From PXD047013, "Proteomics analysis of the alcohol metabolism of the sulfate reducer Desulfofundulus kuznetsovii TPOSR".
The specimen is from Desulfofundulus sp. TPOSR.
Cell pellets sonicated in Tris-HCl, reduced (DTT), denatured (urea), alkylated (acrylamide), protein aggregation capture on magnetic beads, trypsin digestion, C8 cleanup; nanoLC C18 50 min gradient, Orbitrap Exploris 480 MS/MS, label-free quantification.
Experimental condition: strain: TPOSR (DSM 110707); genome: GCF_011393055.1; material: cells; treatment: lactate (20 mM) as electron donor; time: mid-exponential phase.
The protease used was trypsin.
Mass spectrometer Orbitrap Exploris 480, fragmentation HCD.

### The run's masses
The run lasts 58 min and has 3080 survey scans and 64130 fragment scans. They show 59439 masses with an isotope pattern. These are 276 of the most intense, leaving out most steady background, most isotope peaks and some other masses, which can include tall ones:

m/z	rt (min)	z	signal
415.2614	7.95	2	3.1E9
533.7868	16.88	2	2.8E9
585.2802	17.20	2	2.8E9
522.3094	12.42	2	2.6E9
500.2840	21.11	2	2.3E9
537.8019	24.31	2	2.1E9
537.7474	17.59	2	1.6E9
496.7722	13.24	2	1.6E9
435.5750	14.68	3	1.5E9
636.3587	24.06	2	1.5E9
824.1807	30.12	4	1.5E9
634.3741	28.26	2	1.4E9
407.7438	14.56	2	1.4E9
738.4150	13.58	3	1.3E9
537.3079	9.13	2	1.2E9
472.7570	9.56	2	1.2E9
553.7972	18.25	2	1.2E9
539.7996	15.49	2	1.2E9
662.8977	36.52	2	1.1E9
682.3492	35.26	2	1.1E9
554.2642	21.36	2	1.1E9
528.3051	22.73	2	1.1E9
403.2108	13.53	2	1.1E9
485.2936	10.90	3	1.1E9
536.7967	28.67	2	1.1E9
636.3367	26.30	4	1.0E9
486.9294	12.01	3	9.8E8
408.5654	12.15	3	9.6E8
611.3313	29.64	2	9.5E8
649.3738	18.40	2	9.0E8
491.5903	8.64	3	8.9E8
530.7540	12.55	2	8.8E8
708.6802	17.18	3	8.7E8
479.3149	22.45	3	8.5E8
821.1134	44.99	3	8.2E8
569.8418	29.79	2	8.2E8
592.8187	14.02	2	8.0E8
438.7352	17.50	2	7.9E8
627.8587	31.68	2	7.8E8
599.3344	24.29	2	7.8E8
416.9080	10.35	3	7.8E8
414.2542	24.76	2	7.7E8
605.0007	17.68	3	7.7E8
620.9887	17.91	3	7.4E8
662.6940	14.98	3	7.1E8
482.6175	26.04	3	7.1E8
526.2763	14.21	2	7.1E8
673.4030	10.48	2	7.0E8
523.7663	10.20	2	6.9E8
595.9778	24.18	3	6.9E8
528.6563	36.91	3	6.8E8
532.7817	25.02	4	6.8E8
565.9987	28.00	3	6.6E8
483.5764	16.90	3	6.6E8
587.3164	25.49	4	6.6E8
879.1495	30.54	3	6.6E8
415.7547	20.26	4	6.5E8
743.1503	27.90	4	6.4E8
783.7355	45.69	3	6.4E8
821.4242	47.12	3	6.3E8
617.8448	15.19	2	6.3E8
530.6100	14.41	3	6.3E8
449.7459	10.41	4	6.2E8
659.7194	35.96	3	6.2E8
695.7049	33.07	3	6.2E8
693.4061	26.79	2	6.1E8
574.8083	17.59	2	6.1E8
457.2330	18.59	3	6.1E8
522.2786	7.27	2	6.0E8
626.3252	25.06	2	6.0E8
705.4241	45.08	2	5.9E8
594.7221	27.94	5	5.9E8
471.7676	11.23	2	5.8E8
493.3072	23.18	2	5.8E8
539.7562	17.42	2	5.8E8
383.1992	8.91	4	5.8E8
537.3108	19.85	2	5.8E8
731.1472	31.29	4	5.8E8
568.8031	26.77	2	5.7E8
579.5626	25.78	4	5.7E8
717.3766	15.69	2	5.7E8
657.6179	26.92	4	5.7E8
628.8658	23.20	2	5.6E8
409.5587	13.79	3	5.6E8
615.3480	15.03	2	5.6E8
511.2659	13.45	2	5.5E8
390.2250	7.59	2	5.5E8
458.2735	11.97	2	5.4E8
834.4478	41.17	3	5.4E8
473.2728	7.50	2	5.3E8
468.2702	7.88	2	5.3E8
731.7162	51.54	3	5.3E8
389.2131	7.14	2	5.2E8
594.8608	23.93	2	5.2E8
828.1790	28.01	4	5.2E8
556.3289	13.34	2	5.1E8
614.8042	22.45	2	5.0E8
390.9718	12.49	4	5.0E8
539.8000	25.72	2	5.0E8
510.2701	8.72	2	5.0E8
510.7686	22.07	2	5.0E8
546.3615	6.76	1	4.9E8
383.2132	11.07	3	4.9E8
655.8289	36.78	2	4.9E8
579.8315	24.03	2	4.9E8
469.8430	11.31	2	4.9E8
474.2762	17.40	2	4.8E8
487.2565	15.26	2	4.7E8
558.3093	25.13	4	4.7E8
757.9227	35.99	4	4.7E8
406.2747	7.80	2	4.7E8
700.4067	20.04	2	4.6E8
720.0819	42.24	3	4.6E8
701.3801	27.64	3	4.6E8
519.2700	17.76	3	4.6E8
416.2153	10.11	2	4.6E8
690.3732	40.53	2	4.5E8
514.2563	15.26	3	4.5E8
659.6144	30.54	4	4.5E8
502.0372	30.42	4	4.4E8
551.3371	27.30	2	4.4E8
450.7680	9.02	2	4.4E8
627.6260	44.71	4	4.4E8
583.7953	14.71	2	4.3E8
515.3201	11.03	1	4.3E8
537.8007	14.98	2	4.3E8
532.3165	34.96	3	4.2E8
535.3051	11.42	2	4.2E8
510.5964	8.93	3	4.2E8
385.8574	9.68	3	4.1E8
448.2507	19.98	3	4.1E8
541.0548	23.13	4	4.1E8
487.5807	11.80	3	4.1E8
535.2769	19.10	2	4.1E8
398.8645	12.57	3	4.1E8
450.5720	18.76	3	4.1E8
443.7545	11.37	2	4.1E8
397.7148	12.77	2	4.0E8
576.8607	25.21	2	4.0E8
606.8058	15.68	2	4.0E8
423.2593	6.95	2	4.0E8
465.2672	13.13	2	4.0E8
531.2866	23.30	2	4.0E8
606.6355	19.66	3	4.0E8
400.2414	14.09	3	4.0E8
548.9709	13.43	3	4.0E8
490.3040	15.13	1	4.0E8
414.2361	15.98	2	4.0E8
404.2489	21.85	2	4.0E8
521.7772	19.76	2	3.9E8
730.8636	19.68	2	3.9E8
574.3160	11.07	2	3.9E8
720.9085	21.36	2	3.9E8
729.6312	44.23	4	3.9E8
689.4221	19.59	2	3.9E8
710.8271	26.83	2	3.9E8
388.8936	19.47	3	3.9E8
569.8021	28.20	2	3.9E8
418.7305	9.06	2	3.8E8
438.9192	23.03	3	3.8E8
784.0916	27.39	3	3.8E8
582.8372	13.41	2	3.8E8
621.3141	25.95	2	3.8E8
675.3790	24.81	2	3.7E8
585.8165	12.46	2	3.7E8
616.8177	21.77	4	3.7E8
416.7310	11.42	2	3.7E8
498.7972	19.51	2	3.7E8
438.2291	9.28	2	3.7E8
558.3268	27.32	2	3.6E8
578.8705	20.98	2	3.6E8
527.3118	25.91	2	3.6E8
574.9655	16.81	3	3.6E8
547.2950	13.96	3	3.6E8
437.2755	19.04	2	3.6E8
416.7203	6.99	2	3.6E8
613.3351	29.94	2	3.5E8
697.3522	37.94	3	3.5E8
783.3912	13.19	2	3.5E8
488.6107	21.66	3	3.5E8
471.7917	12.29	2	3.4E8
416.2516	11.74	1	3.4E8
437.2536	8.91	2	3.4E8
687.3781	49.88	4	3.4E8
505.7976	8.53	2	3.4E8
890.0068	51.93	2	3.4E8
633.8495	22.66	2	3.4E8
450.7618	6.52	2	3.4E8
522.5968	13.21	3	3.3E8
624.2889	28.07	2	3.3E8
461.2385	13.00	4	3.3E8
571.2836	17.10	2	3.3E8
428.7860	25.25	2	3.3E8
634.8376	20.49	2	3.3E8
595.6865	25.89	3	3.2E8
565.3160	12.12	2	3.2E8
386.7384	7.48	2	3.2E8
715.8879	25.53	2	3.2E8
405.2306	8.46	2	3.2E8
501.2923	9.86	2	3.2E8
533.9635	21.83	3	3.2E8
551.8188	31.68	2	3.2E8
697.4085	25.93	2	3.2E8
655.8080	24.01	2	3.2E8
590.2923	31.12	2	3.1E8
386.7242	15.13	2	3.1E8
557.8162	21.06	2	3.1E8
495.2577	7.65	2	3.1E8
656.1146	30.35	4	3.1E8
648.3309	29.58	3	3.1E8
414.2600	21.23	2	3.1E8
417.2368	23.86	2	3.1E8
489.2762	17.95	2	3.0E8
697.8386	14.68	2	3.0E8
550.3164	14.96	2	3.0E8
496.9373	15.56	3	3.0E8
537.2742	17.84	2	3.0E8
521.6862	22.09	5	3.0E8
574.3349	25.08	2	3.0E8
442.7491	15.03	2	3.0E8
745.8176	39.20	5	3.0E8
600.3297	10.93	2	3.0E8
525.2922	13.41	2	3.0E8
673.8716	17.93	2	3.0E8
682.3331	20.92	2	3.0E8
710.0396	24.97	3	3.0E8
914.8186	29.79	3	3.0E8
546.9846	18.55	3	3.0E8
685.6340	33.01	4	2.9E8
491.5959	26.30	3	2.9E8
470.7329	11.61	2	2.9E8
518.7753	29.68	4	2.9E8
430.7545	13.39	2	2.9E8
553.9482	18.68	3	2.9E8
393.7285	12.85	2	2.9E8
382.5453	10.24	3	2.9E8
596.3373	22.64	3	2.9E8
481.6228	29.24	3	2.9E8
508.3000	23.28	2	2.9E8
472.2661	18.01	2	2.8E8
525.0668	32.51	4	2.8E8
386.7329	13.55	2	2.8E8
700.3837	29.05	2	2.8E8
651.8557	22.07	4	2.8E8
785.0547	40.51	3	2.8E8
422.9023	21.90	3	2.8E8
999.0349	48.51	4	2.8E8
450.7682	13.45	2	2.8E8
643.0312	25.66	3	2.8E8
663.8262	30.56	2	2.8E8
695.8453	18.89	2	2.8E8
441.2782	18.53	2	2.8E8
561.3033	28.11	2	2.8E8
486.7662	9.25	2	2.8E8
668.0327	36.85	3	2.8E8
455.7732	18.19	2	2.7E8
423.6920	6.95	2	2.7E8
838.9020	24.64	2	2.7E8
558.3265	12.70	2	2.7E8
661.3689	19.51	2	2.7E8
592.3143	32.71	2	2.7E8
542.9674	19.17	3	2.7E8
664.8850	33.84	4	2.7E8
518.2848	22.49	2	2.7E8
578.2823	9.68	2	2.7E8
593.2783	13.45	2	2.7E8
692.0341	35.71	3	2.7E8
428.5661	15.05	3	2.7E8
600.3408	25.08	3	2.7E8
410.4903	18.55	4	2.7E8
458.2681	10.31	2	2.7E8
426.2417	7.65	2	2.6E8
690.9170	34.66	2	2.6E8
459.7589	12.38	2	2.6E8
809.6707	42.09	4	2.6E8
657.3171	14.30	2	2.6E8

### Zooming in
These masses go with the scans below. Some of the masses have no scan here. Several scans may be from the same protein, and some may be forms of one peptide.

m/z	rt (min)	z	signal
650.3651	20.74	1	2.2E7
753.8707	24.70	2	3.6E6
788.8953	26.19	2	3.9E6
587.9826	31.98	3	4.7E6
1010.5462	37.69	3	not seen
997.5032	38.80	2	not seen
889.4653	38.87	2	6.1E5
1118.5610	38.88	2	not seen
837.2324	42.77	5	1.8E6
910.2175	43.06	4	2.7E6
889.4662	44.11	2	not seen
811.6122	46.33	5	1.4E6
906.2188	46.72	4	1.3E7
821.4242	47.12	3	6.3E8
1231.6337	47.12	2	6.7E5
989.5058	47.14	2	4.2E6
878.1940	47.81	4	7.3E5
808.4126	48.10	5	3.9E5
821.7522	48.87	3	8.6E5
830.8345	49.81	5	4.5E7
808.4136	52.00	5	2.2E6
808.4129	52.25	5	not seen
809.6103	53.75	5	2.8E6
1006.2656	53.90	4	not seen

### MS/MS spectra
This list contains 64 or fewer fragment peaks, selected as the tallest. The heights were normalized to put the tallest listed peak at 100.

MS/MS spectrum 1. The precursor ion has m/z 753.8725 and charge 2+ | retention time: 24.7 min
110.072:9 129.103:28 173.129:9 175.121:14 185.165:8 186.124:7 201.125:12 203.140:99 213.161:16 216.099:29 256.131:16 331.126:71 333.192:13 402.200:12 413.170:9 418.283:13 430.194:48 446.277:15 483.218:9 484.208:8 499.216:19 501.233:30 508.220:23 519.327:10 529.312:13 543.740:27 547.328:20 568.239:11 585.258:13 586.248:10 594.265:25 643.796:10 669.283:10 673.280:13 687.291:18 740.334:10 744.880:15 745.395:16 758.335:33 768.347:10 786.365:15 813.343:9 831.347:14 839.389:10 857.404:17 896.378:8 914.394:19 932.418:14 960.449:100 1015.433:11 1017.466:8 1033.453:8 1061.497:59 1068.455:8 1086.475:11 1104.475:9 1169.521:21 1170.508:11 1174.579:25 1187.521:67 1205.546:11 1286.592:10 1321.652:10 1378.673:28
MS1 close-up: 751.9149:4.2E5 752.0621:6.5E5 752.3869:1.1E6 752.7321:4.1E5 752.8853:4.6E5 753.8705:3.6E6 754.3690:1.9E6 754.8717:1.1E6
Fragment ions:
203.140 → y2 +LA
216.099 → b2 +TN
331.126 → b3 +D
430.194 → b4 +V
501.233 → b5 +A
673.280 → b7 +GD
831.347 → b9 +GT
1033.453 → b11 +TT
1104.475 → b12 +A
1205.546 → b13 +T
413.170 → b4-17
483.218 → b5-18
484.208 → b5-17
813.343 → b9-18
914.394 → b10-18
1015.433 → b11-18
1086.475 → b12-18
1187.521 → b13-18
1286.592 → b14-18
402.200 → a4
Suggested sequence: TNDVAGDGTTTATVLA
Confidence: very high, 99%
Close rivals: none close

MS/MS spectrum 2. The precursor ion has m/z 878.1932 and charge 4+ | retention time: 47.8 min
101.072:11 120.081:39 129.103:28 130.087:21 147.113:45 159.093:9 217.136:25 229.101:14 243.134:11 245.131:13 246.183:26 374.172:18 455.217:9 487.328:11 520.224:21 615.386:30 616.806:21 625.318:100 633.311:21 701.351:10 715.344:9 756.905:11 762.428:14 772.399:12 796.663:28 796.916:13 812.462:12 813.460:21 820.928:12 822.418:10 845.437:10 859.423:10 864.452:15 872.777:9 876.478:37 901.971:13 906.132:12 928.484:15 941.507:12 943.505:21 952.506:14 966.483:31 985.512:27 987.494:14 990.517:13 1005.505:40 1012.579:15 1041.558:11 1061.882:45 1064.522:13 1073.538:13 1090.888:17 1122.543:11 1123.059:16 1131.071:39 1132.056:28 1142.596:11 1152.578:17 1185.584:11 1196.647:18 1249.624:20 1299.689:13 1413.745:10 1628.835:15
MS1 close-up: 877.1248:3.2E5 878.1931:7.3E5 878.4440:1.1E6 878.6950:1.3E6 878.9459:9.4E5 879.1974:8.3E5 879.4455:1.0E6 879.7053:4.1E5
Fragment ions:
147.113 → y1 +K
246.183 → y2 +V
487.328 → y4 +QL
615.386 → y6 +GA
762.428 → y7 +M[Oxidation]
876.478 → y8 +N
1005.505 → y9 +E
1152.578 → y10 +F
1249.624 → y11 +P
625.318 → y11^2
520.224 → b5
633.311 → b6 +I
845.437 → b16^2
901.971 → b17^2 +I
966.483 → b18^2 +E
1073.538 → b20^2 +LT
1131.071 → b21^2 +D
129.103 → y1-18
130.087 → y1-17
812.462 → y8-64
859.423 → y8-17
941.507 → y9-64
987.494 → y9-18
616.806 → y11-17^2
772.399 → b15-17^2
1122.543 → b21-17^2
217.136 → internal-PF-28
229.101 → internal-PM
243.134 → internal-EI
245.131 → internal-PF
374.172 → internal-PFE
101.072 → imm. Q
120.081 → imm. F
Suggested sequence: FGSPMITNDGVTIAREIELTDPFENM[Oxidation]GAQLVK
Confidence: high, 90%
Close rivals: none close

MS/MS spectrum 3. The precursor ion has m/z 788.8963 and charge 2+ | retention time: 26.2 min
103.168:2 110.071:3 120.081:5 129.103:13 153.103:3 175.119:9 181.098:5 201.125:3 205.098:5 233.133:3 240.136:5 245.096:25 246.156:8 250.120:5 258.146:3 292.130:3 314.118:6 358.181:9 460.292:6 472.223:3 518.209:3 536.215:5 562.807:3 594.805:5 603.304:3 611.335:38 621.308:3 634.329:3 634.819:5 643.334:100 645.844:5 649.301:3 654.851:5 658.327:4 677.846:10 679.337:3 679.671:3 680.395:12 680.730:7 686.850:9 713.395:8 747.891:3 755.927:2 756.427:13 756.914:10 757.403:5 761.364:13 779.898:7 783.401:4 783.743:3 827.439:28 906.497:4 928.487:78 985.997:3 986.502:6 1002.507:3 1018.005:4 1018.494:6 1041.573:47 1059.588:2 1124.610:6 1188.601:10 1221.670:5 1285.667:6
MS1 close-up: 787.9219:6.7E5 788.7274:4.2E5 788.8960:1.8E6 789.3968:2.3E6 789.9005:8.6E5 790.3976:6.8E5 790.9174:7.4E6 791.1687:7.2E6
Fragment ions:
175.119 → y1 +R
246.156 → y2 +A
460.292 → y4 +TI
713.395 → y7 +D[Dehydrated]GV
827.439 → y8 +N
928.487 → y9 +T
1041.573 → y10 +I
1188.601 → y11 +M[Oxidation]
594.805 → y11^2
1285.667 → y12 +P
643.334 → y12^2
686.850 → y13^2 +S
205.098 → b2 +FG
292.130 → b3 +S
536.215 → b5 +PM[Oxidation]
649.301 → b6 +I
1124.610 → y11-64
562.807 → y11-64^2
1221.670 → y12-64
611.335 → y12-64^2
634.329 → y12-18^2
634.819 → y12-17^2
654.851 → y13-64^2
677.846 → y13-18^2
472.223 → b5-64
518.209 → b5-18
621.308 → a6
779.898 → parent-18^2
201.125 → internal-VT
240.136 → internal-GVT-18
245.096 → internal-PM[Oxidation]
258.146 → internal-GVT
358.181 → internal-PM[Oxidation]I
120.081 → imm. F
Suggested sequence: FGSPM[Oxidation]ITND[Dehydrated]GVTIAR
Confidence: moderate, 80%
Close rivals: FGSPM[Oxidation]ITNDGVT[Dehydrated]IAR, very low, 5%
The doubt is over which residue is modified.

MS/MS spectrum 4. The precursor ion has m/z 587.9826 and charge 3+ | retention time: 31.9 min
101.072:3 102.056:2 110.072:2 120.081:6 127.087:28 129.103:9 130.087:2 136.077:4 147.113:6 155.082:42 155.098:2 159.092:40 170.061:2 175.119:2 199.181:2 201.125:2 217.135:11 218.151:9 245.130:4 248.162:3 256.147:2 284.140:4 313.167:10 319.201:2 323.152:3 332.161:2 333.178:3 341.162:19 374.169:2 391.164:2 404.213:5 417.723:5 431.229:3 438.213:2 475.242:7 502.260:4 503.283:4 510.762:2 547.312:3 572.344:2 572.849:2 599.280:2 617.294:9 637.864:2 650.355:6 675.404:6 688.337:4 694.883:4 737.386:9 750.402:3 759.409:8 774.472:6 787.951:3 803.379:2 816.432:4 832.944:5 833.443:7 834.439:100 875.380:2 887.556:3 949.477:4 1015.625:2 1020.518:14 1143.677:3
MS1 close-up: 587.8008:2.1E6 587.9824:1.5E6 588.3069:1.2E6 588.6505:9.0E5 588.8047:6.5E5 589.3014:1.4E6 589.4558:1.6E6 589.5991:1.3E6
Fragment ions:
147.113 → y1 +K
248.162 → y2 +T
319.201 → y3 +A
547.312 → y5 +EV
675.404 → y6 +K
774.472 → y7 +V
887.556 → y8 +L
1015.625 → y9 +Q
1143.677 → y11 +GA
572.344 → y11^2
637.864 → y12^2 +M
694.883 → y13^2 +N
759.409 → y14^2 +E
832.944 → y15^2 +F
245.130 → b2 +PF
374.169 → b3 +E
875.380 → b8
129.103 → y1-18
130.087 → y1-17
201.125 → y4-17^2
750.402 → y14-18^2
217.135 → a2
101.072 → imm. Q
102.056 → imm. E
120.081 → imm. F
572.849 → y11^2 13C
833.443 → y15^2 13C
Suggested sequence: PFENMGAQLVKEVATK
Confidence: very high, 99%
Close rivals: none close

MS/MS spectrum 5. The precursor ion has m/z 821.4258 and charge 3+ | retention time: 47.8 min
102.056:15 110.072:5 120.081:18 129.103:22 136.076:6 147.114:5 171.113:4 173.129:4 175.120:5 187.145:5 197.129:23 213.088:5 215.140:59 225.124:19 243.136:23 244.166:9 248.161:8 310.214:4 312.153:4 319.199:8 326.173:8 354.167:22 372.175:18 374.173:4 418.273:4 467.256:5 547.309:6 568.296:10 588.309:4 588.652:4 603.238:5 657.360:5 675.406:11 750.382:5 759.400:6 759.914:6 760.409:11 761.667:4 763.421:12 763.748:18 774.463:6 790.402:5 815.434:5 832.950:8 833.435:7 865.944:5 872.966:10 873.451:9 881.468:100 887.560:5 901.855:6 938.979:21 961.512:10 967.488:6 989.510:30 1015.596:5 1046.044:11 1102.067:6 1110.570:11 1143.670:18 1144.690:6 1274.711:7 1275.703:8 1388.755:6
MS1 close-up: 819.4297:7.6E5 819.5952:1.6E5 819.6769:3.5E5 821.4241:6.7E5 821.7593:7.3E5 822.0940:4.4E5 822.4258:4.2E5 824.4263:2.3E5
Compared with scan 4, this peptide measures about 700.33 Da heavier. Shared peaks include scan 4's y3, y5, y6, y7, y8, y11, y14^2 and y15^2.
Fragment ions:
147.114 → y1 +K
248.161 → y2 +T
319.199 → y3 +A
418.273 → y4 +V
547.309 → y5 +E
675.406 → y6 +K
774.463 → y7 +V
887.560 → y8 +L
1015.596 → y9 +Q
1143.670 → y11 +GA
1274.711 → y12 +M
1388.755 → y13 +N
759.400 → y14^2 +E
832.950 → y15^2 +F
881.468 → y16^2 +P
938.979 → y17^2 +D
989.510 → y18^2 +T
1046.044 → y19^2 +L
1110.570 → y20^2 +E
243.136 → b2 +EI
372.175 → b3 +E
129.103 → y1-18
872.966 → y16-17^2
1102.067 → y20-17^2
225.124 → b2-18
354.167 → b3-18
467.256 → b4-18
568.296 → b5-18
102.056 → a1
215.140 → a2
171.113 → internal-VA
213.088 → internal-DP
374.173 → internal-PFE
120.081 → imm. F
Suggested sequence: EIELTDPFENMGAQLVKEVATK
Confidence: very high, 99%
Close rivals: none close

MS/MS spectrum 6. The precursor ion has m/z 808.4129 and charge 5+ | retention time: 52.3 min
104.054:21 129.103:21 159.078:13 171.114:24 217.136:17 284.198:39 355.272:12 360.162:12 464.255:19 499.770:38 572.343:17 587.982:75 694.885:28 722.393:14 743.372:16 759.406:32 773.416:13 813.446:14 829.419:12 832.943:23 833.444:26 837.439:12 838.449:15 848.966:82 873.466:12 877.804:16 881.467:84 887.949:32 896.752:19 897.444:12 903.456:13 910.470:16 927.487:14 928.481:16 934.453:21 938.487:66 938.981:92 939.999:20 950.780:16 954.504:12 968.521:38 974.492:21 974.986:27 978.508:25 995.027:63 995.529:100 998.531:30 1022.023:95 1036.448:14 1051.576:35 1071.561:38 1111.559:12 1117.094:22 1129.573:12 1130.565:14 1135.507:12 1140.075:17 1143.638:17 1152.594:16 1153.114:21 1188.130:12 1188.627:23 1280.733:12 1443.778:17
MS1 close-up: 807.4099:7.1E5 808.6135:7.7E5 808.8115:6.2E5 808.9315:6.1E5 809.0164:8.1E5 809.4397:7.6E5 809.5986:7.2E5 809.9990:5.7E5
Relative to scan 5, the neutral mass is about 1575.77 Da heavier. Recurring here: that scan's y14^2, y15^2, y16^2 and y17^2.
Fragment ions:
572.343 → y11^2
694.885 → y13^2 +NM
759.406 → y14^2 +E
832.943 → y15^2 +F
881.467 → y16^2 +P
587.982 → y16^3
938.981 → y17^2 +D
873.466 → y23^3
968.521 → y26^3 +TIA
1036.448 → b10
1135.507 → b11 +V
974.492 → b18^2
129.103 → y1-18
1022.023 → b19-18^2
104.054 → imm. M
833.444 → y15^2 13C
974.986 → b18^2 13C
Suggested sequence: FGSPM[Oxidation]ITNDGVTIAREIELTDPFENMGAQLVKEVATK
Confidence: high, 90%
Close rivals: none close

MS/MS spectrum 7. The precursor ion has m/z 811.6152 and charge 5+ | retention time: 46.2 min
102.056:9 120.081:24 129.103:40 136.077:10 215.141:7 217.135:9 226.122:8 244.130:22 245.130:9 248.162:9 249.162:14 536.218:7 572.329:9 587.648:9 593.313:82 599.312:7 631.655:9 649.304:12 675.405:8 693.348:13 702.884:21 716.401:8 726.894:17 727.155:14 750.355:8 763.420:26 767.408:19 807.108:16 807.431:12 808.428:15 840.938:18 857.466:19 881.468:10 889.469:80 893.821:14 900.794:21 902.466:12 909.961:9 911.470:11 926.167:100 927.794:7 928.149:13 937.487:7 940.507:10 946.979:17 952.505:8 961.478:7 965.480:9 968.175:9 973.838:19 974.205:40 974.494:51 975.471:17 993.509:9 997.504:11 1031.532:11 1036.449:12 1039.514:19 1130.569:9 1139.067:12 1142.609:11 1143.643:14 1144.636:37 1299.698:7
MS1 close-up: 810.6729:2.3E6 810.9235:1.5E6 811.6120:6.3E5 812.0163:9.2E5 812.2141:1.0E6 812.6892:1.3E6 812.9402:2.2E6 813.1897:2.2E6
Relative to scan 6, the neutral mass is about 16.01 Da heavier. The peaks in common include scan 6's b10 and b18^2. Moved by the same mass, divided by the ion's charge: that scan's y13^2 to 702.884, y14^2 to 767.408, y15^2 to 840.938, y16^2 to 889.469, y16^3 to 593.313.
Fragment ions:
248.162 → y2 +TK
675.405 → y6
702.884 → y13^2
767.408 → y14^2 +E
840.938 → y15^2 +F
889.469 → y16^2 +P
593.313 → y16^3
946.979 → y17^2 +D
631.655 → y17^3
997.504 → y18^2 +T
902.466 → y24^3
973.838 → y26^3 +TI
536.218 → b5
649.304 → b6 +I
750.355 → b7 +T
1036.449 → b10 +NDG
909.961 → b17^2
974.494 → b18^2 +E
1139.067 → b21^2 +LTD
129.103 → y1-18
857.466 → y16-64^2
965.480 → b18-18^2
102.056 → imm. E
120.081 → imm. F
Suggested sequence: FGSPM[Oxidation]ITNDGVTIAREIELTDPFENM[Oxidation]GAQLVKEVATK
Confidence: high, 90%
Close rivals: none close

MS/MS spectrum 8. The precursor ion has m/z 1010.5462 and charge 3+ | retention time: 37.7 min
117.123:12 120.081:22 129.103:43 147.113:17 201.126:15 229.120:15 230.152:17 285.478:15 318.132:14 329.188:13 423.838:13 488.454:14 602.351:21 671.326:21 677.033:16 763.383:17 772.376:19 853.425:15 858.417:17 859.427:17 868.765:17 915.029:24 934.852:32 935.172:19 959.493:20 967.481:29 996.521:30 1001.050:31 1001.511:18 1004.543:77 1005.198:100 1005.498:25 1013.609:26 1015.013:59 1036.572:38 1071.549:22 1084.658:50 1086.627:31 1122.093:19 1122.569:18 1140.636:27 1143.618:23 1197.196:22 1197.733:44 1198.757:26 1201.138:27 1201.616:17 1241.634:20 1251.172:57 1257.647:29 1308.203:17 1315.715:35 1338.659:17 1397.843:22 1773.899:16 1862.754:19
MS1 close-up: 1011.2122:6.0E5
Fragment ions:
147.113 → y1 +K
602.351 → y5
1013.609 → y9
1084.658 → y10 +A
1197.733 → y11 +L
1397.843 → y13 +TV
915.029 → y18^2
1001.050 → y20^2 +GD
1036.572 → y21^2 +A
1143.618 → y23^2 +DV
1251.172 → y25^2 +TN
229.120 → b2 +EV
859.427 → b8
129.103 → y1-18
671.326 → b14-18^2
772.376 → b16-18^2
858.417 → b18-18^2
201.126 → a2
1004.543 → parent-18^3
Suggested sequence: EVATKTNDVAGDGTTTATVLAQAIVREGLK
Confidence: high, 90%
Close rivals: none close

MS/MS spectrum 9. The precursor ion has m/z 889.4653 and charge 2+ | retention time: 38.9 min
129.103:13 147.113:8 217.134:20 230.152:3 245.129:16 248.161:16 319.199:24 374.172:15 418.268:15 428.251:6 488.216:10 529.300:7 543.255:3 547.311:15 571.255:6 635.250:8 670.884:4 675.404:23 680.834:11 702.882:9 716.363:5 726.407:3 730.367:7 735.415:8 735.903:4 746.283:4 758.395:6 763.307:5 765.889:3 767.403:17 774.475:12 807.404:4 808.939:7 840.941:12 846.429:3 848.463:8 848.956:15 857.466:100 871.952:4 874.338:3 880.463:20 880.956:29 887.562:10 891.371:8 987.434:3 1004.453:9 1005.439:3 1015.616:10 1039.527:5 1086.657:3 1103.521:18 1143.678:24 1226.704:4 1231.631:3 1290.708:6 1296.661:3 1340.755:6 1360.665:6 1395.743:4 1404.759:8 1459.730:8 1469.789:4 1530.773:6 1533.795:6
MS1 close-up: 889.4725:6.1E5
Against scan 4, the neutral mass is about 15.99 Da heavier. Recurring here: scan 4's y2, y3, y5, y6, y7, y8, y9 and y11. Moved by the same mass, divided by the ion's charge: scan 4's b8 to 891.371, y13^2 to 702.882, y14^2 to 767.403, y15^2 to 840.941.
Fragment ions:
147.113 → y1 +K
248.161 → y2 +T
319.199 → y3 +A
418.268 → y4 +V
547.311 → y5 +E
675.404 → y6 +K
774.475 → y7 +V
887.562 → y8 +L
1015.616 → y9 +Q
1086.657 → y10 +A
1143.678 → y11 +G
1290.708 → y12 +M[Oxidation]
1404.759 → y13 +N
702.882 → y13^2
1533.795 → y14 +E
767.403 → y14^2
840.941 → y15^2 +F
245.129 → b2 +PF
374.172 → b3 +E
488.216 → b4 +N
635.250 → b5 +M[Oxidation]
763.307 → b7 +GA
891.371 → b8 +Q
1004.453 → b9 +L
1103.521 → b10 +V
1360.665 → b12 +KE
680.834 → b12^2
1459.730 → b13 +V
730.367 → b13^2
1530.773 → b14 +A
765.889 → b14^2
129.103 → y1-18
230.152 → y2-18
529.300 → y5-18
1340.755 → y13-64
670.884 → y13-64^2
758.395 → y14-18^2
808.939 → y15-64^2
571.255 → b5-64
746.283 → b7-17
874.338 → b8-17
987.434 → b9-17
1039.527 → b10-64
1296.661 → b12-64
807.404 → b15-18^2
217.134 → a2
857.466 → parent-64^2
880.463 → parent-18^2
880.956 → parent-17^2
428.251 → internal-KEVA
Suggested sequence: PFENM[Oxidation]GAQLVKEVATK
Confidence: very high, 99%
Close rivals: none close

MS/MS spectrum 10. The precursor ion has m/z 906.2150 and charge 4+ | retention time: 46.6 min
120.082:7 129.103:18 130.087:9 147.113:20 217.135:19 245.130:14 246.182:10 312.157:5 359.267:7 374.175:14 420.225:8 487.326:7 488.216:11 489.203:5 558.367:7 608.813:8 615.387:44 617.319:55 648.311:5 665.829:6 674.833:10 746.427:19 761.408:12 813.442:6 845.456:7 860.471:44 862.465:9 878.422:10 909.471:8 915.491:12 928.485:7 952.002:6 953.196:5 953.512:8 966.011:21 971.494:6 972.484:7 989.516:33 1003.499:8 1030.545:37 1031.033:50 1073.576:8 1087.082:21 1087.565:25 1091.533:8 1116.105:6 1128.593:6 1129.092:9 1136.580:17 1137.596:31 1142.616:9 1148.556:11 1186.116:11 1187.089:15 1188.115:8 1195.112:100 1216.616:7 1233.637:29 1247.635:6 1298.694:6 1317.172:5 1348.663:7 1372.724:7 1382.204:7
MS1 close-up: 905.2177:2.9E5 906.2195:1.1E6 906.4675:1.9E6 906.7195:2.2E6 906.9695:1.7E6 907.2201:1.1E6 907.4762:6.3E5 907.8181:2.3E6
Relative to scan 2, this peptide measures about 112.09 Da heavier. Recurring here: that scan's y1, y2, y4 and y6.
Fragment ions:
147.113 → y1 +K
246.182 → y2 +V
359.267 → y3 +L
487.326 → y4 +Q
558.367 → y5 +A
615.387 → y6 +G
746.427 → y7 +M
860.471 → y8 +N
989.516 → y9 +E
1136.580 → y10 +F
1233.637 → y11 +P
617.319 → y11^2
1188.115 → y21^2
420.225 → b4
648.311 → b6 +PM
761.408 → b7 +I
862.465 → b8 +T
1091.533 → b10 +ND
1148.556 → b11 +G
1348.663 → b13 +VT
674.833 → b13^2
909.471 → b17^2
966.011 → b18^2 +I
1030.545 → b19^2 +E
1087.082 → b20^2 +L
1137.596 → b21^2 +T
1195.112 → b22^2 +D
1317.172 → b24^2 +PF
129.103 → y1-18
130.087 → y1-17
971.494 → y9-18
972.484 → y9-17
1216.616 → y11-17
608.813 → y11-17^2
665.829 → b13-18^2
1128.593 → b21-18^2
1129.092 → b21-17^2
1186.116 → b22-18^2
217.135 → internal-PF-28
245.130 → internal-PF
374.175 → internal-PFE
488.216 → internal-PFEN
489.203 → internal-DPFE
120.082 → imm. F
Suggested sequence: KFGSPMITNDGVTIAREIELTDPFENMGAQLVK
Confidence: very high, 99%
Close rivals: none close

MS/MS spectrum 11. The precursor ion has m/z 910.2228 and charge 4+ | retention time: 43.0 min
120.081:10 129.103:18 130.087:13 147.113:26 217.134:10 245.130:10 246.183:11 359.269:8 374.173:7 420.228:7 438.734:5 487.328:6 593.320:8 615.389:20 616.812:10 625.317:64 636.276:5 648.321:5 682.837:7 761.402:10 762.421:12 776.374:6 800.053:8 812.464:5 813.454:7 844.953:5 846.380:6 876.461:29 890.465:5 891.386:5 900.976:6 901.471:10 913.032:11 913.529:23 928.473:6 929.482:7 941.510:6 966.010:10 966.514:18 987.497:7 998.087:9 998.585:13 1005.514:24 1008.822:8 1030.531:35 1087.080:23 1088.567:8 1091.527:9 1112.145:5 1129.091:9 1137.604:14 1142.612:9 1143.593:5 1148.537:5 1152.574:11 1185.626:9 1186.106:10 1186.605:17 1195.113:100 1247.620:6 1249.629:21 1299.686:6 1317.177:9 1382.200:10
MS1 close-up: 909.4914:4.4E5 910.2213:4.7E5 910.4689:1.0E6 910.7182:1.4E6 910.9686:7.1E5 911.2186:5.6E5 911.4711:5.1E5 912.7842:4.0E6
Compared with scan 10, this peptide measures about 16.03 Da heavier. Recurring here: that scan's b21^2, b22^2, b24^2, y1, y2, y3, y4 and y6.
Fragment ions:
147.113 → y1 +K
246.183 → y2 +V
359.269 → y3 +L
487.328 → y4 +Q
615.389 → y6 +GA
762.421 → y7 +M[Oxidation]
876.461 → y8 +N
438.734 → y8^2
1005.514 → y9 +E
1152.574 → y10 +F
1249.629 → y11 +P
625.317 → y11^2
682.837 → y12^2 +D
420.228 → b4
648.321 → b6 +PM
761.402 → b7 +I
1091.527 → b10 +TND
1148.537 → b11 +G
1247.620 → b12 +V
844.953 → b16^2
966.010 → b18^2 +EI
1030.531 → b19^2 +E
1087.080 → b20^2 +L
1137.604 → b21^2 +T
1195.113 → b22^2 +D
1317.177 → b24^2 +PF
129.103 → y1-18
130.087 → y1-17
812.464 → y8-64
941.510 → y9-64
987.497 → y9-18
1185.626 → y11-64
593.320 → y11-64^2
616.812 → y11-17^2
1129.091 → b21-17^2
1186.106 → b22-18^2
1186.605 → b22-17^2
217.134 → internal-PF-28
245.130 → internal-PF
374.173 → internal-PFE
120.081 → imm. F
966.514 → b18^2 13C
Suggested sequence: KFGSPMITNDGVTIAREIELTDPFENM[Oxidation]GAQLVK
Confidence: high, 90%
Close rivals: none close

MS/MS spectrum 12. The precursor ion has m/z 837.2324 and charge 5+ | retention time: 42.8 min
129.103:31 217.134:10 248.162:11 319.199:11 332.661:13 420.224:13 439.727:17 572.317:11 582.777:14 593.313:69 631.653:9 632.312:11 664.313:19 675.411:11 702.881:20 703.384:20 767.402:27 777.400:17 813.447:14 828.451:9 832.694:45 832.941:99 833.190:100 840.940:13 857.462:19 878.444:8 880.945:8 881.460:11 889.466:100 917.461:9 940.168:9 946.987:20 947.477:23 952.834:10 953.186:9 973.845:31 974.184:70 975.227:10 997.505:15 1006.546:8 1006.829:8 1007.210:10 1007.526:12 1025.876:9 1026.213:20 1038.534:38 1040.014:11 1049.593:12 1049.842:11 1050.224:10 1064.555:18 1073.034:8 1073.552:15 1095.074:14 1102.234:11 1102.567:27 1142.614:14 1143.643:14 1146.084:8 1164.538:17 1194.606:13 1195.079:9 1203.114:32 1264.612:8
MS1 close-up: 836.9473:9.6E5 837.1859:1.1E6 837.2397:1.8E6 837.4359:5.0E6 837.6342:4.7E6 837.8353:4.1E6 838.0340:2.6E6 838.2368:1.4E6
Compared with scan 7, the neutral mass is about 128.09 Da heavier. Recurring here: that scan's y14^2, y15^2, y16^2, y16^3, y17^2, y17^3, y18^2 and y26^3. Moved by the same mass, divided by the ion's charge: scan 7's b5 to 664.313 (b6 here), b6 to 777.400 (b7 here), b7 to 878.444 (b8 here), b10 to 1164.538 (b11 here), b18^2 to 1038.534 (b19^2 here).
Fragment ions:
248.162 → y2 +TK
319.199 → y3 +A
675.411 → y6 +KEV
702.881 → y13^2
767.402 → y14^2 +E
840.940 → y15^2 +F
889.466 → y16^2 +P
593.313 → y16^3
946.987 → y17^2 +D
631.653 → y17^3
997.505 → y18^2 +T
940.168 → y25^3
973.845 → y26^3 +T
1025.876 → y28^3 +GV
1102.234 → y30^3 +ND
420.224 → b4
664.313 → b6 +PM[Oxidation]
332.661 → b6^2
777.400 → b7 +I
878.444 → b8 +T
439.727 → b8^2
1164.538 → b11 +NDG
582.777 → b11^2
632.312 → b12^2 +V
917.461 → b17^2
1038.534 → b19^2 +IE
1095.074 → b20^2 +L
1203.114 → b22^2 +TD
129.103 → y1-18
857.462 → y16-64^2
880.945 → y16-17^2
1194.606 → b22-17^2
703.384 → y13^2 13C
974.184 → y26^3 13C
1026.213 → y28^3 13C
1102.567 → y30^3 13C
Suggested sequence: KFGSPM[Oxidation]ITNDGVTIAREIELTDPFENM[Oxidation]GAQLVKEVATK
Confidence: very high, 99%
Close rivals: none close

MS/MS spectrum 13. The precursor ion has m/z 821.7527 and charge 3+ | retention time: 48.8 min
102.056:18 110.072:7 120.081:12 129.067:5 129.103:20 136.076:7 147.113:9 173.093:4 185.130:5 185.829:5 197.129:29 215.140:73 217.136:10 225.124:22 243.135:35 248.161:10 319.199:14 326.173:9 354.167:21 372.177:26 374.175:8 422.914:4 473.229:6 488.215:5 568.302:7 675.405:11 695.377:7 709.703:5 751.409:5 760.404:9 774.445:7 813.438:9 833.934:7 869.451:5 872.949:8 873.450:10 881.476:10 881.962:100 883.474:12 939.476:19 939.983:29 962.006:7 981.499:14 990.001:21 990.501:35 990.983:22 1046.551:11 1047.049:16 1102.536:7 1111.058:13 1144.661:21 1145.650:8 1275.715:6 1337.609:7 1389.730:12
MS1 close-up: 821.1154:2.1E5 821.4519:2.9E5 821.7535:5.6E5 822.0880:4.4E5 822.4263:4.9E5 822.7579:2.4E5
Relative to scan 5, the neutral mass is about 0.98 Da heavier. The peaks in common include scan 5's b2, b3, y1, y2, y3 and y6. Moved by the same mass, divided by the ion's charge: scan 5's y11 to 1144.661, y12 to 1275.715, y13 to 1389.730, y16^2 to 881.962, y17^2 to 939.476.
Fragment ions:
147.113 → y1 +K
248.161 → y2 +T
319.199 → y3 +A
675.405 → y6 +KEV
1144.661 → y11
1275.715 → y12 +M
1389.730 → y13 +N
695.377 → y13^2
881.962 → y16^2 +PFE
939.476 → y17^2 +D
990.001 → y18^2 +T
1046.551 → y19^2 +L
1111.058 → y20^2 +E
243.135 → b2 +EI
372.177 → b3 +E
129.103 → y1-18
872.949 → y16-18^2
873.450 → y16-17^2
981.499 → y18-17^2
1102.536 → y20-17^2
225.124 → b2-18
354.167 → b3-18
568.302 → b5-18
102.056 → a1
215.140 → a2
129.067 → internal-GA
173.093 → internal-AT
374.175 → internal-PFE
488.215 → internal-PFEN
120.081 → imm. F
939.983 → y17^2 13C
990.501 → y18^2 13C
1047.049 → y19^2 13C
Suggested sequence: EIELTDPFENMGAQ[Deamidated]LVKEVATK
Confidence: high, 90%
Close rivals: none close

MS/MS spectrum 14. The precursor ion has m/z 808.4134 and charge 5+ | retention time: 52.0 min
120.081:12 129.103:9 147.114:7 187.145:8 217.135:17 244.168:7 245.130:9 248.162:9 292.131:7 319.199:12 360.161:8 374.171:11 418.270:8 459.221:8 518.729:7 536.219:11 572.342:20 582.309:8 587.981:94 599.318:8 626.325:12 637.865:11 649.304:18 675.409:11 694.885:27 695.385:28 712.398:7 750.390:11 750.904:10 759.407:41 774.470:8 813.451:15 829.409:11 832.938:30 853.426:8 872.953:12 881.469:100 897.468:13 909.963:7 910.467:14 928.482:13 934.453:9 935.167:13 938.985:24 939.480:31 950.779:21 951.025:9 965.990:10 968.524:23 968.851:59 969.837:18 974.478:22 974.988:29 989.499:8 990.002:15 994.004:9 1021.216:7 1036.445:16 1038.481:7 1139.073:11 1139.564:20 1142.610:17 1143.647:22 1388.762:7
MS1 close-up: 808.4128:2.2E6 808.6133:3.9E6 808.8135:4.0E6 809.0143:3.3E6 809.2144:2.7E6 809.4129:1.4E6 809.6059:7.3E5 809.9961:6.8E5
Same precursor as scan 6 and at about the same time. Shared peaks include that scan's y11^2, y13^2, y14^2, y15^2, y16^2, y16^3, y17^2 and y26^3.
Fragment ions:
147.114 → y1 +K
248.162 → y2 +T
319.199 → y3 +A
418.270 → y4 +V
675.409 → y6 +KE
774.470 → y7 +V
572.342 → y11^2
637.865 → y12^2 +M
1388.762 → y13 +N
694.885 → y13^2
759.407 → y14^2 +E
832.938 → y15^2 +F
881.469 → y16^2 +P
587.981 → y16^3
938.985 → y17^2 +D
626.325 → y17^3
989.499 → y18^2 +T
968.524 → y26^3
292.131 → b3 +FGS
536.219 → b5 +PM[Oxidation]
649.304 → b6 +I
1036.445 → b10
853.426 → b16^2
909.963 → b17^2 +I
974.478 → b18^2 +E
1139.073 → b21^2 +LTD
129.103 → y1-18
750.904 → y14-17^2
872.953 → y16-17^2
217.135 → internal-PF-28
245.130 → internal-PF
374.171 → internal-PFE
120.081 → imm. F
695.385 → y13^2 13C
910.467 → b17^2 13C
939.480 → y17^2 13C
968.851 → y26^3 13C
974.988 → b18^2 13C
990.002 → y18^2 13C
Suggested sequence: FGSPM[Oxidation]ITNDGVTIAREIELTDPFENMGAQLVKEVATK
Confidence: very high, 99%
Close rivals: none close

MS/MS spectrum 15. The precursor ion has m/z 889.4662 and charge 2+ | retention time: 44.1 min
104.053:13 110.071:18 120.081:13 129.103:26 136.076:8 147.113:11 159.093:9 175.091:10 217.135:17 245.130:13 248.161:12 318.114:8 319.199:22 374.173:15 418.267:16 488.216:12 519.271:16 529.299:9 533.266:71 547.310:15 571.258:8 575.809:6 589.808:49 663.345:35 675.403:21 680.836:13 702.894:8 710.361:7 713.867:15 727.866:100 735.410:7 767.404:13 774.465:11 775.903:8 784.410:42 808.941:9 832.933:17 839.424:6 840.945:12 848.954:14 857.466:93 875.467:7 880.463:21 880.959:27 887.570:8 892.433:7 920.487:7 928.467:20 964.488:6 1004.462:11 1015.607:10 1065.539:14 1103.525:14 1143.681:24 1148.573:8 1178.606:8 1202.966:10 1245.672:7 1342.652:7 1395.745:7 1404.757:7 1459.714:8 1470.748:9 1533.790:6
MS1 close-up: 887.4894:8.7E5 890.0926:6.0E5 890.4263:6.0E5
The same precursor as scan 9, but 5 min later. Shared peaks include scan 9's y6, y8, y9, y11, y13, y14, y14^2 and y15^2.
Fragment ions:
147.113 → y1 +K
248.161 → y2 +T
319.199 → y3 +A
418.267 → y4 +V
547.310 → y5 +E
675.403 → y6 +K
887.570 → y8 +LV
1015.607 → y9 +Q
1143.681 → y11 +GA
1404.757 → y13 +NM[Oxidation]
1533.790 → y14 +E
767.404 → y14^2
840.945 → y15^2 +F
245.130 → b2 +PF
374.173 → b3 +E
488.216 → b4 +N
1004.462 → b9
1103.525 → b10 +V
680.836 → b12^2 +KE
1459.714 → b13 +V
129.103 → y1-18
529.299 → y5-18
808.941 → y15-64^2
1342.652 → b12-18
217.135 → a2
857.466 → parent-64^2
880.463 → parent-18^2
880.959 → parent-17^2
104.053 → imm. M
120.081 → imm. F
Suggested sequence: PFENM[Oxidation]GAQLVKEVATK
Confidence: very high, 99%
Close rivals: none close

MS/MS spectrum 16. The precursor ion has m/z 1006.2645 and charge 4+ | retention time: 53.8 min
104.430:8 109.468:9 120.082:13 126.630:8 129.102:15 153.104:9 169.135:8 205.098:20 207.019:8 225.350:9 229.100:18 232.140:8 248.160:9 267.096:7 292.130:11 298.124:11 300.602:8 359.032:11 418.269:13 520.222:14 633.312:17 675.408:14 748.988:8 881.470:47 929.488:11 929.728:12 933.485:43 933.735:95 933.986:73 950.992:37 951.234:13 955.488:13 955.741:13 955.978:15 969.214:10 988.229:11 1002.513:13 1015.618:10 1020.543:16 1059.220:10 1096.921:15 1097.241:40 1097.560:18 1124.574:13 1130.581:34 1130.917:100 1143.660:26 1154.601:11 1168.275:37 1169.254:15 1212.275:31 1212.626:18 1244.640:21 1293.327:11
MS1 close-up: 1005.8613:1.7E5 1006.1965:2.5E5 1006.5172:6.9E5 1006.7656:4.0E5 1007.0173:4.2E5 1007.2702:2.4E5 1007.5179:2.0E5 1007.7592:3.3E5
Compared with scan 14, the neutral mass is about 16.00 Da lighter. Shared peaks include that scan's b3, y2, y4, y6 and y16^2. Shifted by that mass: that scan's b5 to 520.222, b6 to 633.312.
Fragment ions:
248.160 → y2 +TK
418.269 → y4 +VA
675.408 → y6 +KE
1015.618 → y9 +QLV
1143.660 → y11 +GA
881.470 → y16^2
1020.543 → y28^3
1130.581 → y31^3 +TND
1168.275 → y32^3 +I
933.485 → y34^4 +PM
205.098 → b2 +FG
292.130 → b3 +S
520.222 → b5 +PM
633.312 → b6 +I
129.102 → y1-18
120.082 → imm. F
933.735 → y34^4 13C
933.986 → y34^4 13C2
1130.917 → y31^3 13C
Suggested sequence: FGSPMITNDGVTIAREIELTDPFENMGAQLVKEVATK
Confidence: high, 90%
Close rivals: none close

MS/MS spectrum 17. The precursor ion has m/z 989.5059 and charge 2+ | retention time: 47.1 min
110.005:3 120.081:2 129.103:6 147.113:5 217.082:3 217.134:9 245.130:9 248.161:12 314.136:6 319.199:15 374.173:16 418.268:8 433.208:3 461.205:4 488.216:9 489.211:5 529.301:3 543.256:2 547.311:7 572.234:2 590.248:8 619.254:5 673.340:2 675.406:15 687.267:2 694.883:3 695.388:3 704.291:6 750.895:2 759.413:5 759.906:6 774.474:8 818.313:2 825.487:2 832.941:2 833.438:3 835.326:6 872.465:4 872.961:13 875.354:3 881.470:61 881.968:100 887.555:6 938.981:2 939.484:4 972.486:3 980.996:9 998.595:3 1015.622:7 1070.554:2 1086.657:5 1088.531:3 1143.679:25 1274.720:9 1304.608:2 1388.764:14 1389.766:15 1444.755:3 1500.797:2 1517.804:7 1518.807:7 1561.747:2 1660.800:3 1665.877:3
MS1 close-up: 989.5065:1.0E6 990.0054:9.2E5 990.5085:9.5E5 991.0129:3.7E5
Relative to scan 4, the neutral mass is about 216.07 Da heavier. Recurring here: that scan's y6, y7, y8, y9, y11, y13^2, y14^2 and y15^2. Shifted by that mass: scan 4's b2 to 461.205 (b4 here), b3 to 590.248 (b5 here).
Fragment ions:
147.113 → y1 +K
248.161 → y2 +T
319.199 → y3 +A
418.268 → y4 +V
547.311 → y5 +E
675.406 → y6 +K
774.474 → y7 +V
887.555 → y8 +L
1015.622 → y9 +Q
1086.657 → y10 +A
1143.679 → y11 +G
1274.720 → y12 +M
1388.764 → y13 +N
694.883 → y13^2
1517.804 → y14 +E
759.413 → y14^2
832.941 → y15^2 +F
881.470 → y16^2 +P
938.981 → y17^2 +D
217.082 → b2 +TD
314.136 → b3 +P
461.205 → b4 +F
590.248 → b5 +E
704.291 → b6 +N
835.326 → b7 +M
129.103 → y1-18
529.301 → y5-18
998.595 → y9-17
750.895 → y14-17^2
872.465 → y16-18^2
872.961 → y16-17^2
572.234 → b5-18
687.267 → b6-17
818.313 → b7-17
433.208 → a4
980.996 → parent-17^2
217.134 → internal-PF-28
245.130 → internal-PF
374.173 → internal-PFE
488.216 → internal-PFEN
619.254 → internal-PFENM
120.081 → imm. F
695.388 → y13^2 13C
833.438 → y15^2 13C
881.968 → y16^2 13C
939.484 → y17^2 13C
1389.766 → y13 13C
1518.807 → y14 13C
Suggested sequence: TDPFENMGAQLVKEVATK
Confidence: very high, 99%
Close rivals: none close

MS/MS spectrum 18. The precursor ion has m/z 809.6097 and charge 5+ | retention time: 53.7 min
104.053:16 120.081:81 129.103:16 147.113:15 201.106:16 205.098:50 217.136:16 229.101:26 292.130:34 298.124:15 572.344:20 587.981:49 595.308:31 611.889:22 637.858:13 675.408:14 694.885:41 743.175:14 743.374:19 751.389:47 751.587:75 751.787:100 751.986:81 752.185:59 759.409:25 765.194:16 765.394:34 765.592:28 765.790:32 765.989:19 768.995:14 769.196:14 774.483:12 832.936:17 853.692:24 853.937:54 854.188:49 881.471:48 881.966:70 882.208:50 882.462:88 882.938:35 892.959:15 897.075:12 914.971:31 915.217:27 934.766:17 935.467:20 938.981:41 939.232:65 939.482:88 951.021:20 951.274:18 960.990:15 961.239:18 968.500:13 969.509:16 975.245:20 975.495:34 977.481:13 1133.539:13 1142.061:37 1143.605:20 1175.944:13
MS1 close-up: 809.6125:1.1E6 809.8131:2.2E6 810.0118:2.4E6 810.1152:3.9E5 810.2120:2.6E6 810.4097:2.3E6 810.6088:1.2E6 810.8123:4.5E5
Fragment ions:
147.113 → y1 +K
675.408 → y6
774.483 → y7 +V
572.344 → y11^2
637.858 → y12^2 +M
694.885 → y13^2 +N
759.409 → y14^2 +E
832.936 → y15^2 +F
881.471 → y16^2 +P
587.981 → y16^3
938.981 → y17^2 +D
751.389 → y34^5
205.098 → b2 +FG
292.130 → b3 +S
977.481 → b18^2
1142.061 → b21^2 +LTD
129.103 → y1-18
1133.539 → b21-17^2
104.053 → imm. M
120.081 → imm. F
751.587 → y34^5 13C
751.787 → y34^5 13C2
751.986 → y34^5 13C3
881.966 → y16^2 13C
882.462 → y16^2 13C2
939.482 → y17^2 13C
Suggested sequence: FGSPMITNDGVTIAREIELTDPFENMGAQLVKEVATK plus a sodium ion in place of a proton (+21.982 Da), site not determined
Confidence: low, 40%
Close rivals: none close

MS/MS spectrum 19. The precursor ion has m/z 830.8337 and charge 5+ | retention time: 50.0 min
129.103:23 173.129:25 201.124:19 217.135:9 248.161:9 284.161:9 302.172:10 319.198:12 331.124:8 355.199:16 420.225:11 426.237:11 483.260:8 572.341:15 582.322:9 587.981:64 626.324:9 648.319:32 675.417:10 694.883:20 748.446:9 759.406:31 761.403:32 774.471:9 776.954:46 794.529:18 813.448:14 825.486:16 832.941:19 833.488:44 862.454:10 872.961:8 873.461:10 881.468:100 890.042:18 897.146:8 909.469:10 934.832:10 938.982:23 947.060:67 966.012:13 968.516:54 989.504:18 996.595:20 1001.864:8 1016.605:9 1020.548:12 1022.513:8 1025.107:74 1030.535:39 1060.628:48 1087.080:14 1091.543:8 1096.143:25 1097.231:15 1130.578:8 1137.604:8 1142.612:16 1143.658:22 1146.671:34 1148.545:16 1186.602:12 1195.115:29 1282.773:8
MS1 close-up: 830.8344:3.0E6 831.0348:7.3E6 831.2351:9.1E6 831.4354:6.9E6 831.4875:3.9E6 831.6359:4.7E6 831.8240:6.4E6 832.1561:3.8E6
Relative to scan 12, the neutral mass is about 31.99 Da lighter. Shared peaks include that scan's b4, y2 and y3.
Fragment ions:
248.161 → y2 +TK
319.198 → y3 +A
774.471 → y7
572.341 → y11^2
694.883 → y13^2 +NM
759.406 → y14^2 +E
832.941 → y15^2 +F
881.468 → y16^2 +P
587.981 → y16^3
938.982 → y17^2 +D
626.324 → y17^3
989.504 → y18^2 +T
873.461 → y23^3
897.146 → y24^3 +A
934.832 → y25^3 +I
968.516 → y26^3 +T
1020.548 → y28^3 +GV
1130.578 → y31^3 +TND
420.225 → b4
648.319 → b6 +PM
761.403 → b7 +I
862.454 → b8 +T
1148.545 → b11 +NDG
909.469 → b17^2
966.012 → b18^2 +I
1030.535 → b19^2 +E
1087.080 → b20^2 +L
1137.604 → b21^2 +T
1195.115 → b22^2 +D
129.103 → y1-18
302.172 → y3-17
201.124 → y4-17^2
872.961 → y16-17^2
1186.602 → b22-17^2
331.124 → internal-TND
Suggested sequence: KFGSPMITNDGVTIAREIELTDPFENMGAQLVKEVATK
Confidence: very high, 99%
Close rivals: none close

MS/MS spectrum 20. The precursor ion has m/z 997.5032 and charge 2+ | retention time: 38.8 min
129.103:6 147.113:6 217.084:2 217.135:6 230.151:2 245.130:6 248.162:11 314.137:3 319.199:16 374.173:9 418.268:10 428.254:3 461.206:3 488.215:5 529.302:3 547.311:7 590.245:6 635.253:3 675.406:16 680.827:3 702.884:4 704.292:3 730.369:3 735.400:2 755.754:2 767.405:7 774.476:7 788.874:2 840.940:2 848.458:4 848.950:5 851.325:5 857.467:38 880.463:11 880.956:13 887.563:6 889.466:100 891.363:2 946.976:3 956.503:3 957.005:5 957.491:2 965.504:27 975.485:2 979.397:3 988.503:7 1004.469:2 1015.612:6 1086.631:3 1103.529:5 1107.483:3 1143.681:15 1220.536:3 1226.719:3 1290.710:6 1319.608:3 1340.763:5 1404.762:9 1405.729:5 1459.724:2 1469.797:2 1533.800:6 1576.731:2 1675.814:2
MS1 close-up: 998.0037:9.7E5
Against scan 17, the neutral mass is about 15.99 Da heavier. Shared peaks include scan 17's y3, y4, y5, y6, y7, y8, y9 and y11. Moved by the same mass, divided by the ion's charge: that scan's b7 to 851.325, y12 to 1290.710, y13 to 1404.762, y13^2 to 702.884, y14 to 1533.800.
Fragment ions:
147.113 → y1 +K
248.162 → y2 +T
319.199 → y3 +A
418.268 → y4 +V
547.311 → y5 +E
675.406 → y6 +K
774.476 → y7 +V
887.563 → y8 +L
1015.612 → y9 +Q
1143.681 → y11 +GA
1290.710 → y12 +M[Oxidation]
1404.762 → y13 +N
702.884 → y13^2
1533.800 → y14 +E
767.405 → y14^2
840.940 → y15^2 +F
889.466 → y16^2 +P
946.976 → y17^2 +D
217.084 → b2 +TD
314.137 → b3 +P
461.206 → b4 +F
590.245 → b5 +E
704.292 → b6 +N
851.325 → b7 +M[Oxidation]
979.397 → b9 +GA
1220.536 → b11 +QL
1319.608 → b12 +V
1576.731 → b14 +KE
788.874 → b14^2
1675.814 → b15 +V
129.103 → y1-18
230.151 → y2-18
529.302 → y5-18
1226.719 → y12-64
1340.763 → y13-64
1469.797 → y14-64
857.467 → y16-64^2
880.463 → y16-18^2
880.956 → y16-17^2
965.504 → parent-64^2
988.503 → parent-18^2
217.135 → internal-PF-28
245.130 → internal-PF
374.173 → internal-PFE
428.254 → internal-KEVA
488.215 → internal-PFEN
635.253 → internal-PFENM[Oxidation]
Suggested sequence: TDPFENM[Oxidation]GAQLVKEVATK
Confidence: very high, 99%
Close rivals: none close

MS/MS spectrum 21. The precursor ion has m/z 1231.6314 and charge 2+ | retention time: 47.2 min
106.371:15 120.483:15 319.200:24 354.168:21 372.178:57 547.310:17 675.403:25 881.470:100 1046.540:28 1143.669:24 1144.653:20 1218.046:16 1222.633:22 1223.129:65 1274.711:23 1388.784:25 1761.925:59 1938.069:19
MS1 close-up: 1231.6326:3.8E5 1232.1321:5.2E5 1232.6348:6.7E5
The same neutral mass as scan 5, in a different charge state. Recurring here: that scan's b3, y3, y5, y6, y11, y12 and y16^2.
Fragment ions:
319.200 → y3 +ATK
547.310 → y5 +EV
675.403 → y6 +K
1143.669 → y11
1274.711 → y12 +M
1761.925 → y16
881.470 → y16^2
372.178 → b3 +EIE
354.168 → b3-18
1222.633 → parent-18^2
1223.129 → parent-17^2
Suggested sequence: EIELTDPFENMGAQLVKEVATK
Confidence: high, 90%
Close rivals: none close

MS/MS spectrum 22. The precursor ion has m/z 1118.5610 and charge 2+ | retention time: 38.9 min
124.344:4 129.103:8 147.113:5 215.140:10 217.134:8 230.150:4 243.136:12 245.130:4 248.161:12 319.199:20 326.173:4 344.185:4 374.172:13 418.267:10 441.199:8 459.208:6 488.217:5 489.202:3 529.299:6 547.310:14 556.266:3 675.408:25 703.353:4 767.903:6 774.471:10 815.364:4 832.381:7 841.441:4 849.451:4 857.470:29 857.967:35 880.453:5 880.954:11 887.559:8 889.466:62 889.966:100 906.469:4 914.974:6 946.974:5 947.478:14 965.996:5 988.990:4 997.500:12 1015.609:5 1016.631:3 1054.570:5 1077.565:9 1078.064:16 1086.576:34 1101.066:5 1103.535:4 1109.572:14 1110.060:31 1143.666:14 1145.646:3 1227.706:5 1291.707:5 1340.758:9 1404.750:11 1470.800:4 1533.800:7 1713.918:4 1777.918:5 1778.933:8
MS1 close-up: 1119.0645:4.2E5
Compared with scan 20, this peptide measures about 242.12 Da heavier. The peaks in common include that scan's y7, y8, y9, y11, y13, y14, y16^2 and y17^2. Moved by the same mass: that scan's b2 to 459.208 (b4 here), b3 to 556.266 (b5 here).
Fragment ions:
147.113 → y1 +K
248.161 → y2 +T
319.199 → y3 +A
418.267 → y4 +V
547.310 → y5 +E
675.408 → y6 +K
774.471 → y7 +V
887.559 → y8 +L
1015.609 → y9 +Q
1143.666 → y11 +GA
1404.750 → y13 +NM[Oxidation]
1533.800 → y14 +E
1777.918 → y16 +PF
889.466 → y16^2
946.974 → y17^2 +D
997.500 → y18^2 +T
243.136 → b2 +EL
344.185 → b3 +T
459.208 → b4 +D
556.266 → b5 +P
832.381 → b7 +FE
129.103 → y1-18
230.150 → y2-18
529.299 → y5-18
1340.758 → y13-64
1713.918 → y16-64
857.470 → y16-64^2
880.453 → y16-18^2
880.954 → y16-17^2
914.974 → y17-64^2
988.990 → y18-17^2
326.173 → b3-18
441.199 → b4-18
215.140 → a2
1109.572 → parent-18^2
1110.060 → parent-17^2
217.134 → internal-PF-28
245.130 → internal-PF
374.172 → internal-PFE
488.217 → internal-PFEN
489.202 → internal-DPFE
857.967 → y16-64^2 13C
889.966 → y16^2 13C
1778.933 → y16 13C
Suggested sequence: ELTDPFENM[Oxidation]GAQLVKEVATK
Confidence: very high, 99%
Close rivals: none close

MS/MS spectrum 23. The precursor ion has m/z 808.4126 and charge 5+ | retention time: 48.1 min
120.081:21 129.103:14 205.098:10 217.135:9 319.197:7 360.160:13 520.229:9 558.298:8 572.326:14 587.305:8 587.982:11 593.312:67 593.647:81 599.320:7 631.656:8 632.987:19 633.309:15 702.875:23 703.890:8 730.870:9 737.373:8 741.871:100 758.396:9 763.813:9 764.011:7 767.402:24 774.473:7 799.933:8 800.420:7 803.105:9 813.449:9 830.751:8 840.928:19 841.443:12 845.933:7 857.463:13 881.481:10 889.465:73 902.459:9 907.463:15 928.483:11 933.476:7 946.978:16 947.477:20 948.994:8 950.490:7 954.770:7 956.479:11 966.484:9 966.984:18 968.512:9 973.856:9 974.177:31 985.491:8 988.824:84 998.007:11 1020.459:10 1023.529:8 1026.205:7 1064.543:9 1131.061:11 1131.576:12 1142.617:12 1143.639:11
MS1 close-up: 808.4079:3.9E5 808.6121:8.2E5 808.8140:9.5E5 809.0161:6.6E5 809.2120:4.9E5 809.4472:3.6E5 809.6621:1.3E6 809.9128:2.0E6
Relative to scan 7, the neutral mass is about 16.01 Da lighter. The peaks in common include scan 7's y14^2, y15^2, y16^2, y16^3, y17^2, y17^3, y24^3 and y26^3. Moved by the same mass, divided by the ion's charge: that scan's b10 to 1020.459, b18^2 to 966.484, b21^2 to 1131.061.
Fragment ions:
319.197 → y3 +ATK
774.473 → y7
702.875 → y13^2
767.402 → y14^2 +E
840.928 → y15^2 +F
889.465 → y16^2 +P
593.312 → y16^3
946.978 → y17^2 +D
631.656 → y17^3
902.459 → y24^3
973.856 → y26^3 +TI
205.098 → b2 +FG
520.229 → b5 +SPM
633.309 → b6 +I
1020.459 → b10
966.484 → b18^2
1131.061 → b21^2 +LTD
129.103 → y1-18
758.396 → y14-18^2
857.463 → y16-64^2
1064.543 → b20-18^2
120.081 → imm. F
593.647 → y16^3 13C
947.477 → y17^2 13C
966.984 → b18^2 13C
Suggested sequence: FGSPMITNDGVTIAREIELTDPFENM[Oxidation]GAQLVKEVATK
Confidence: high, 90%
Close rivals: none close

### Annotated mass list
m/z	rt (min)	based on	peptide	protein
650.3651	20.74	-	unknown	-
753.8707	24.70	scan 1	TNDVAGDGTTTATVLA	groEL
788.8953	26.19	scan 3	FGSPM[Oxidation]ITND[Dehydrated]GVTIAR (site uncertain)	groEL
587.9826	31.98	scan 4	PFENMGAQLVKEVATK	groEL
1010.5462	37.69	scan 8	EVATKTNDVAGDGTTTATVLAQAIVREGLK	groEL
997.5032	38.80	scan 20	TDPFENM[Oxidation]GAQLVKEVATK	groEL
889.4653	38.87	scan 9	PFENM[Oxidation]GAQLVKEVATK	groEL
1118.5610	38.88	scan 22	ELTDPFENM[Oxidation]GAQLVKEVATK	groEL
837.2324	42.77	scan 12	KFGSPM[Oxidation]ITNDGVTIAREIELTDPFENM[Oxidation]GAQLVKEVATK	groEL
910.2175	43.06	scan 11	KFGSPMITNDGVTIAREIELTDPFENM[Oxidation]GAQLVK	groEL
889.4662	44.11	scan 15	PFENM[Oxidation]GAQLVKEVATK	groEL
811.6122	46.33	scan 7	FGSPM[Oxidation]ITNDGVTIAREIELTDPFENM[Oxidation]GAQLVKEVATK	groEL
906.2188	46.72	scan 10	KFGSPMITNDGVTIAREIELTDPFENMGAQLVK	groEL
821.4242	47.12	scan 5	EIELTDPFENMGAQLVKEVATK	groEL
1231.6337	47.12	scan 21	EIELTDPFENMGAQLVKEVATK	groEL
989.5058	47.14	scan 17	TDPFENMGAQLVKEVATK	groEL
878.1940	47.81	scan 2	FGSPMITNDGVTIAREIELTDPFENM[Oxidation]GAQLVK	groEL
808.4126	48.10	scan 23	FGSPMITNDGVTIAREIELTDPFENM[Oxidation]GAQLVKEVATK	groEL
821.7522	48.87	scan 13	EIELTDPFENMGAQ[Deamidated]LVKEVATK	groEL
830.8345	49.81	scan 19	KFGSPMITNDGVTIAREIELTDPFENMGAQLVKEVATK	groEL
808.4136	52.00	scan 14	FGSPM[Oxidation]ITNDGVTIAREIELTDPFENMGAQLVKEVATK	groEL
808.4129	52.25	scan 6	FGSPM[Oxidation]ITNDGVTIAREIELTDPFENMGAQLVKEVATK	groEL
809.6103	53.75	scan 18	FGSPMITNDGVTIAREIELTDPFENMGAQLVKEVATK with a sodium ion in place of a proton (+21.982 Da) (unlocalised) (only a guess)	groEL, if the peptide is right
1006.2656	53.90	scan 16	FGSPMITNDGVTIAREIELTDPFENMGAQLVKEVATK	groEL

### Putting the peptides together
- Scans 1, 2, 3, 4, 5, 6, 7, 8, 9, 10, 11, 12, 13, 14, 15, 16, 17, 19, 20, 21, 22 and 23: 11 peptides of Chaperonin GroEL (groEL, A0A1M6E6S5, Desulfofundulus thermosubterraneus). These scans cover residues 43-105 of its 539 residues. Scan 18 may belong here too.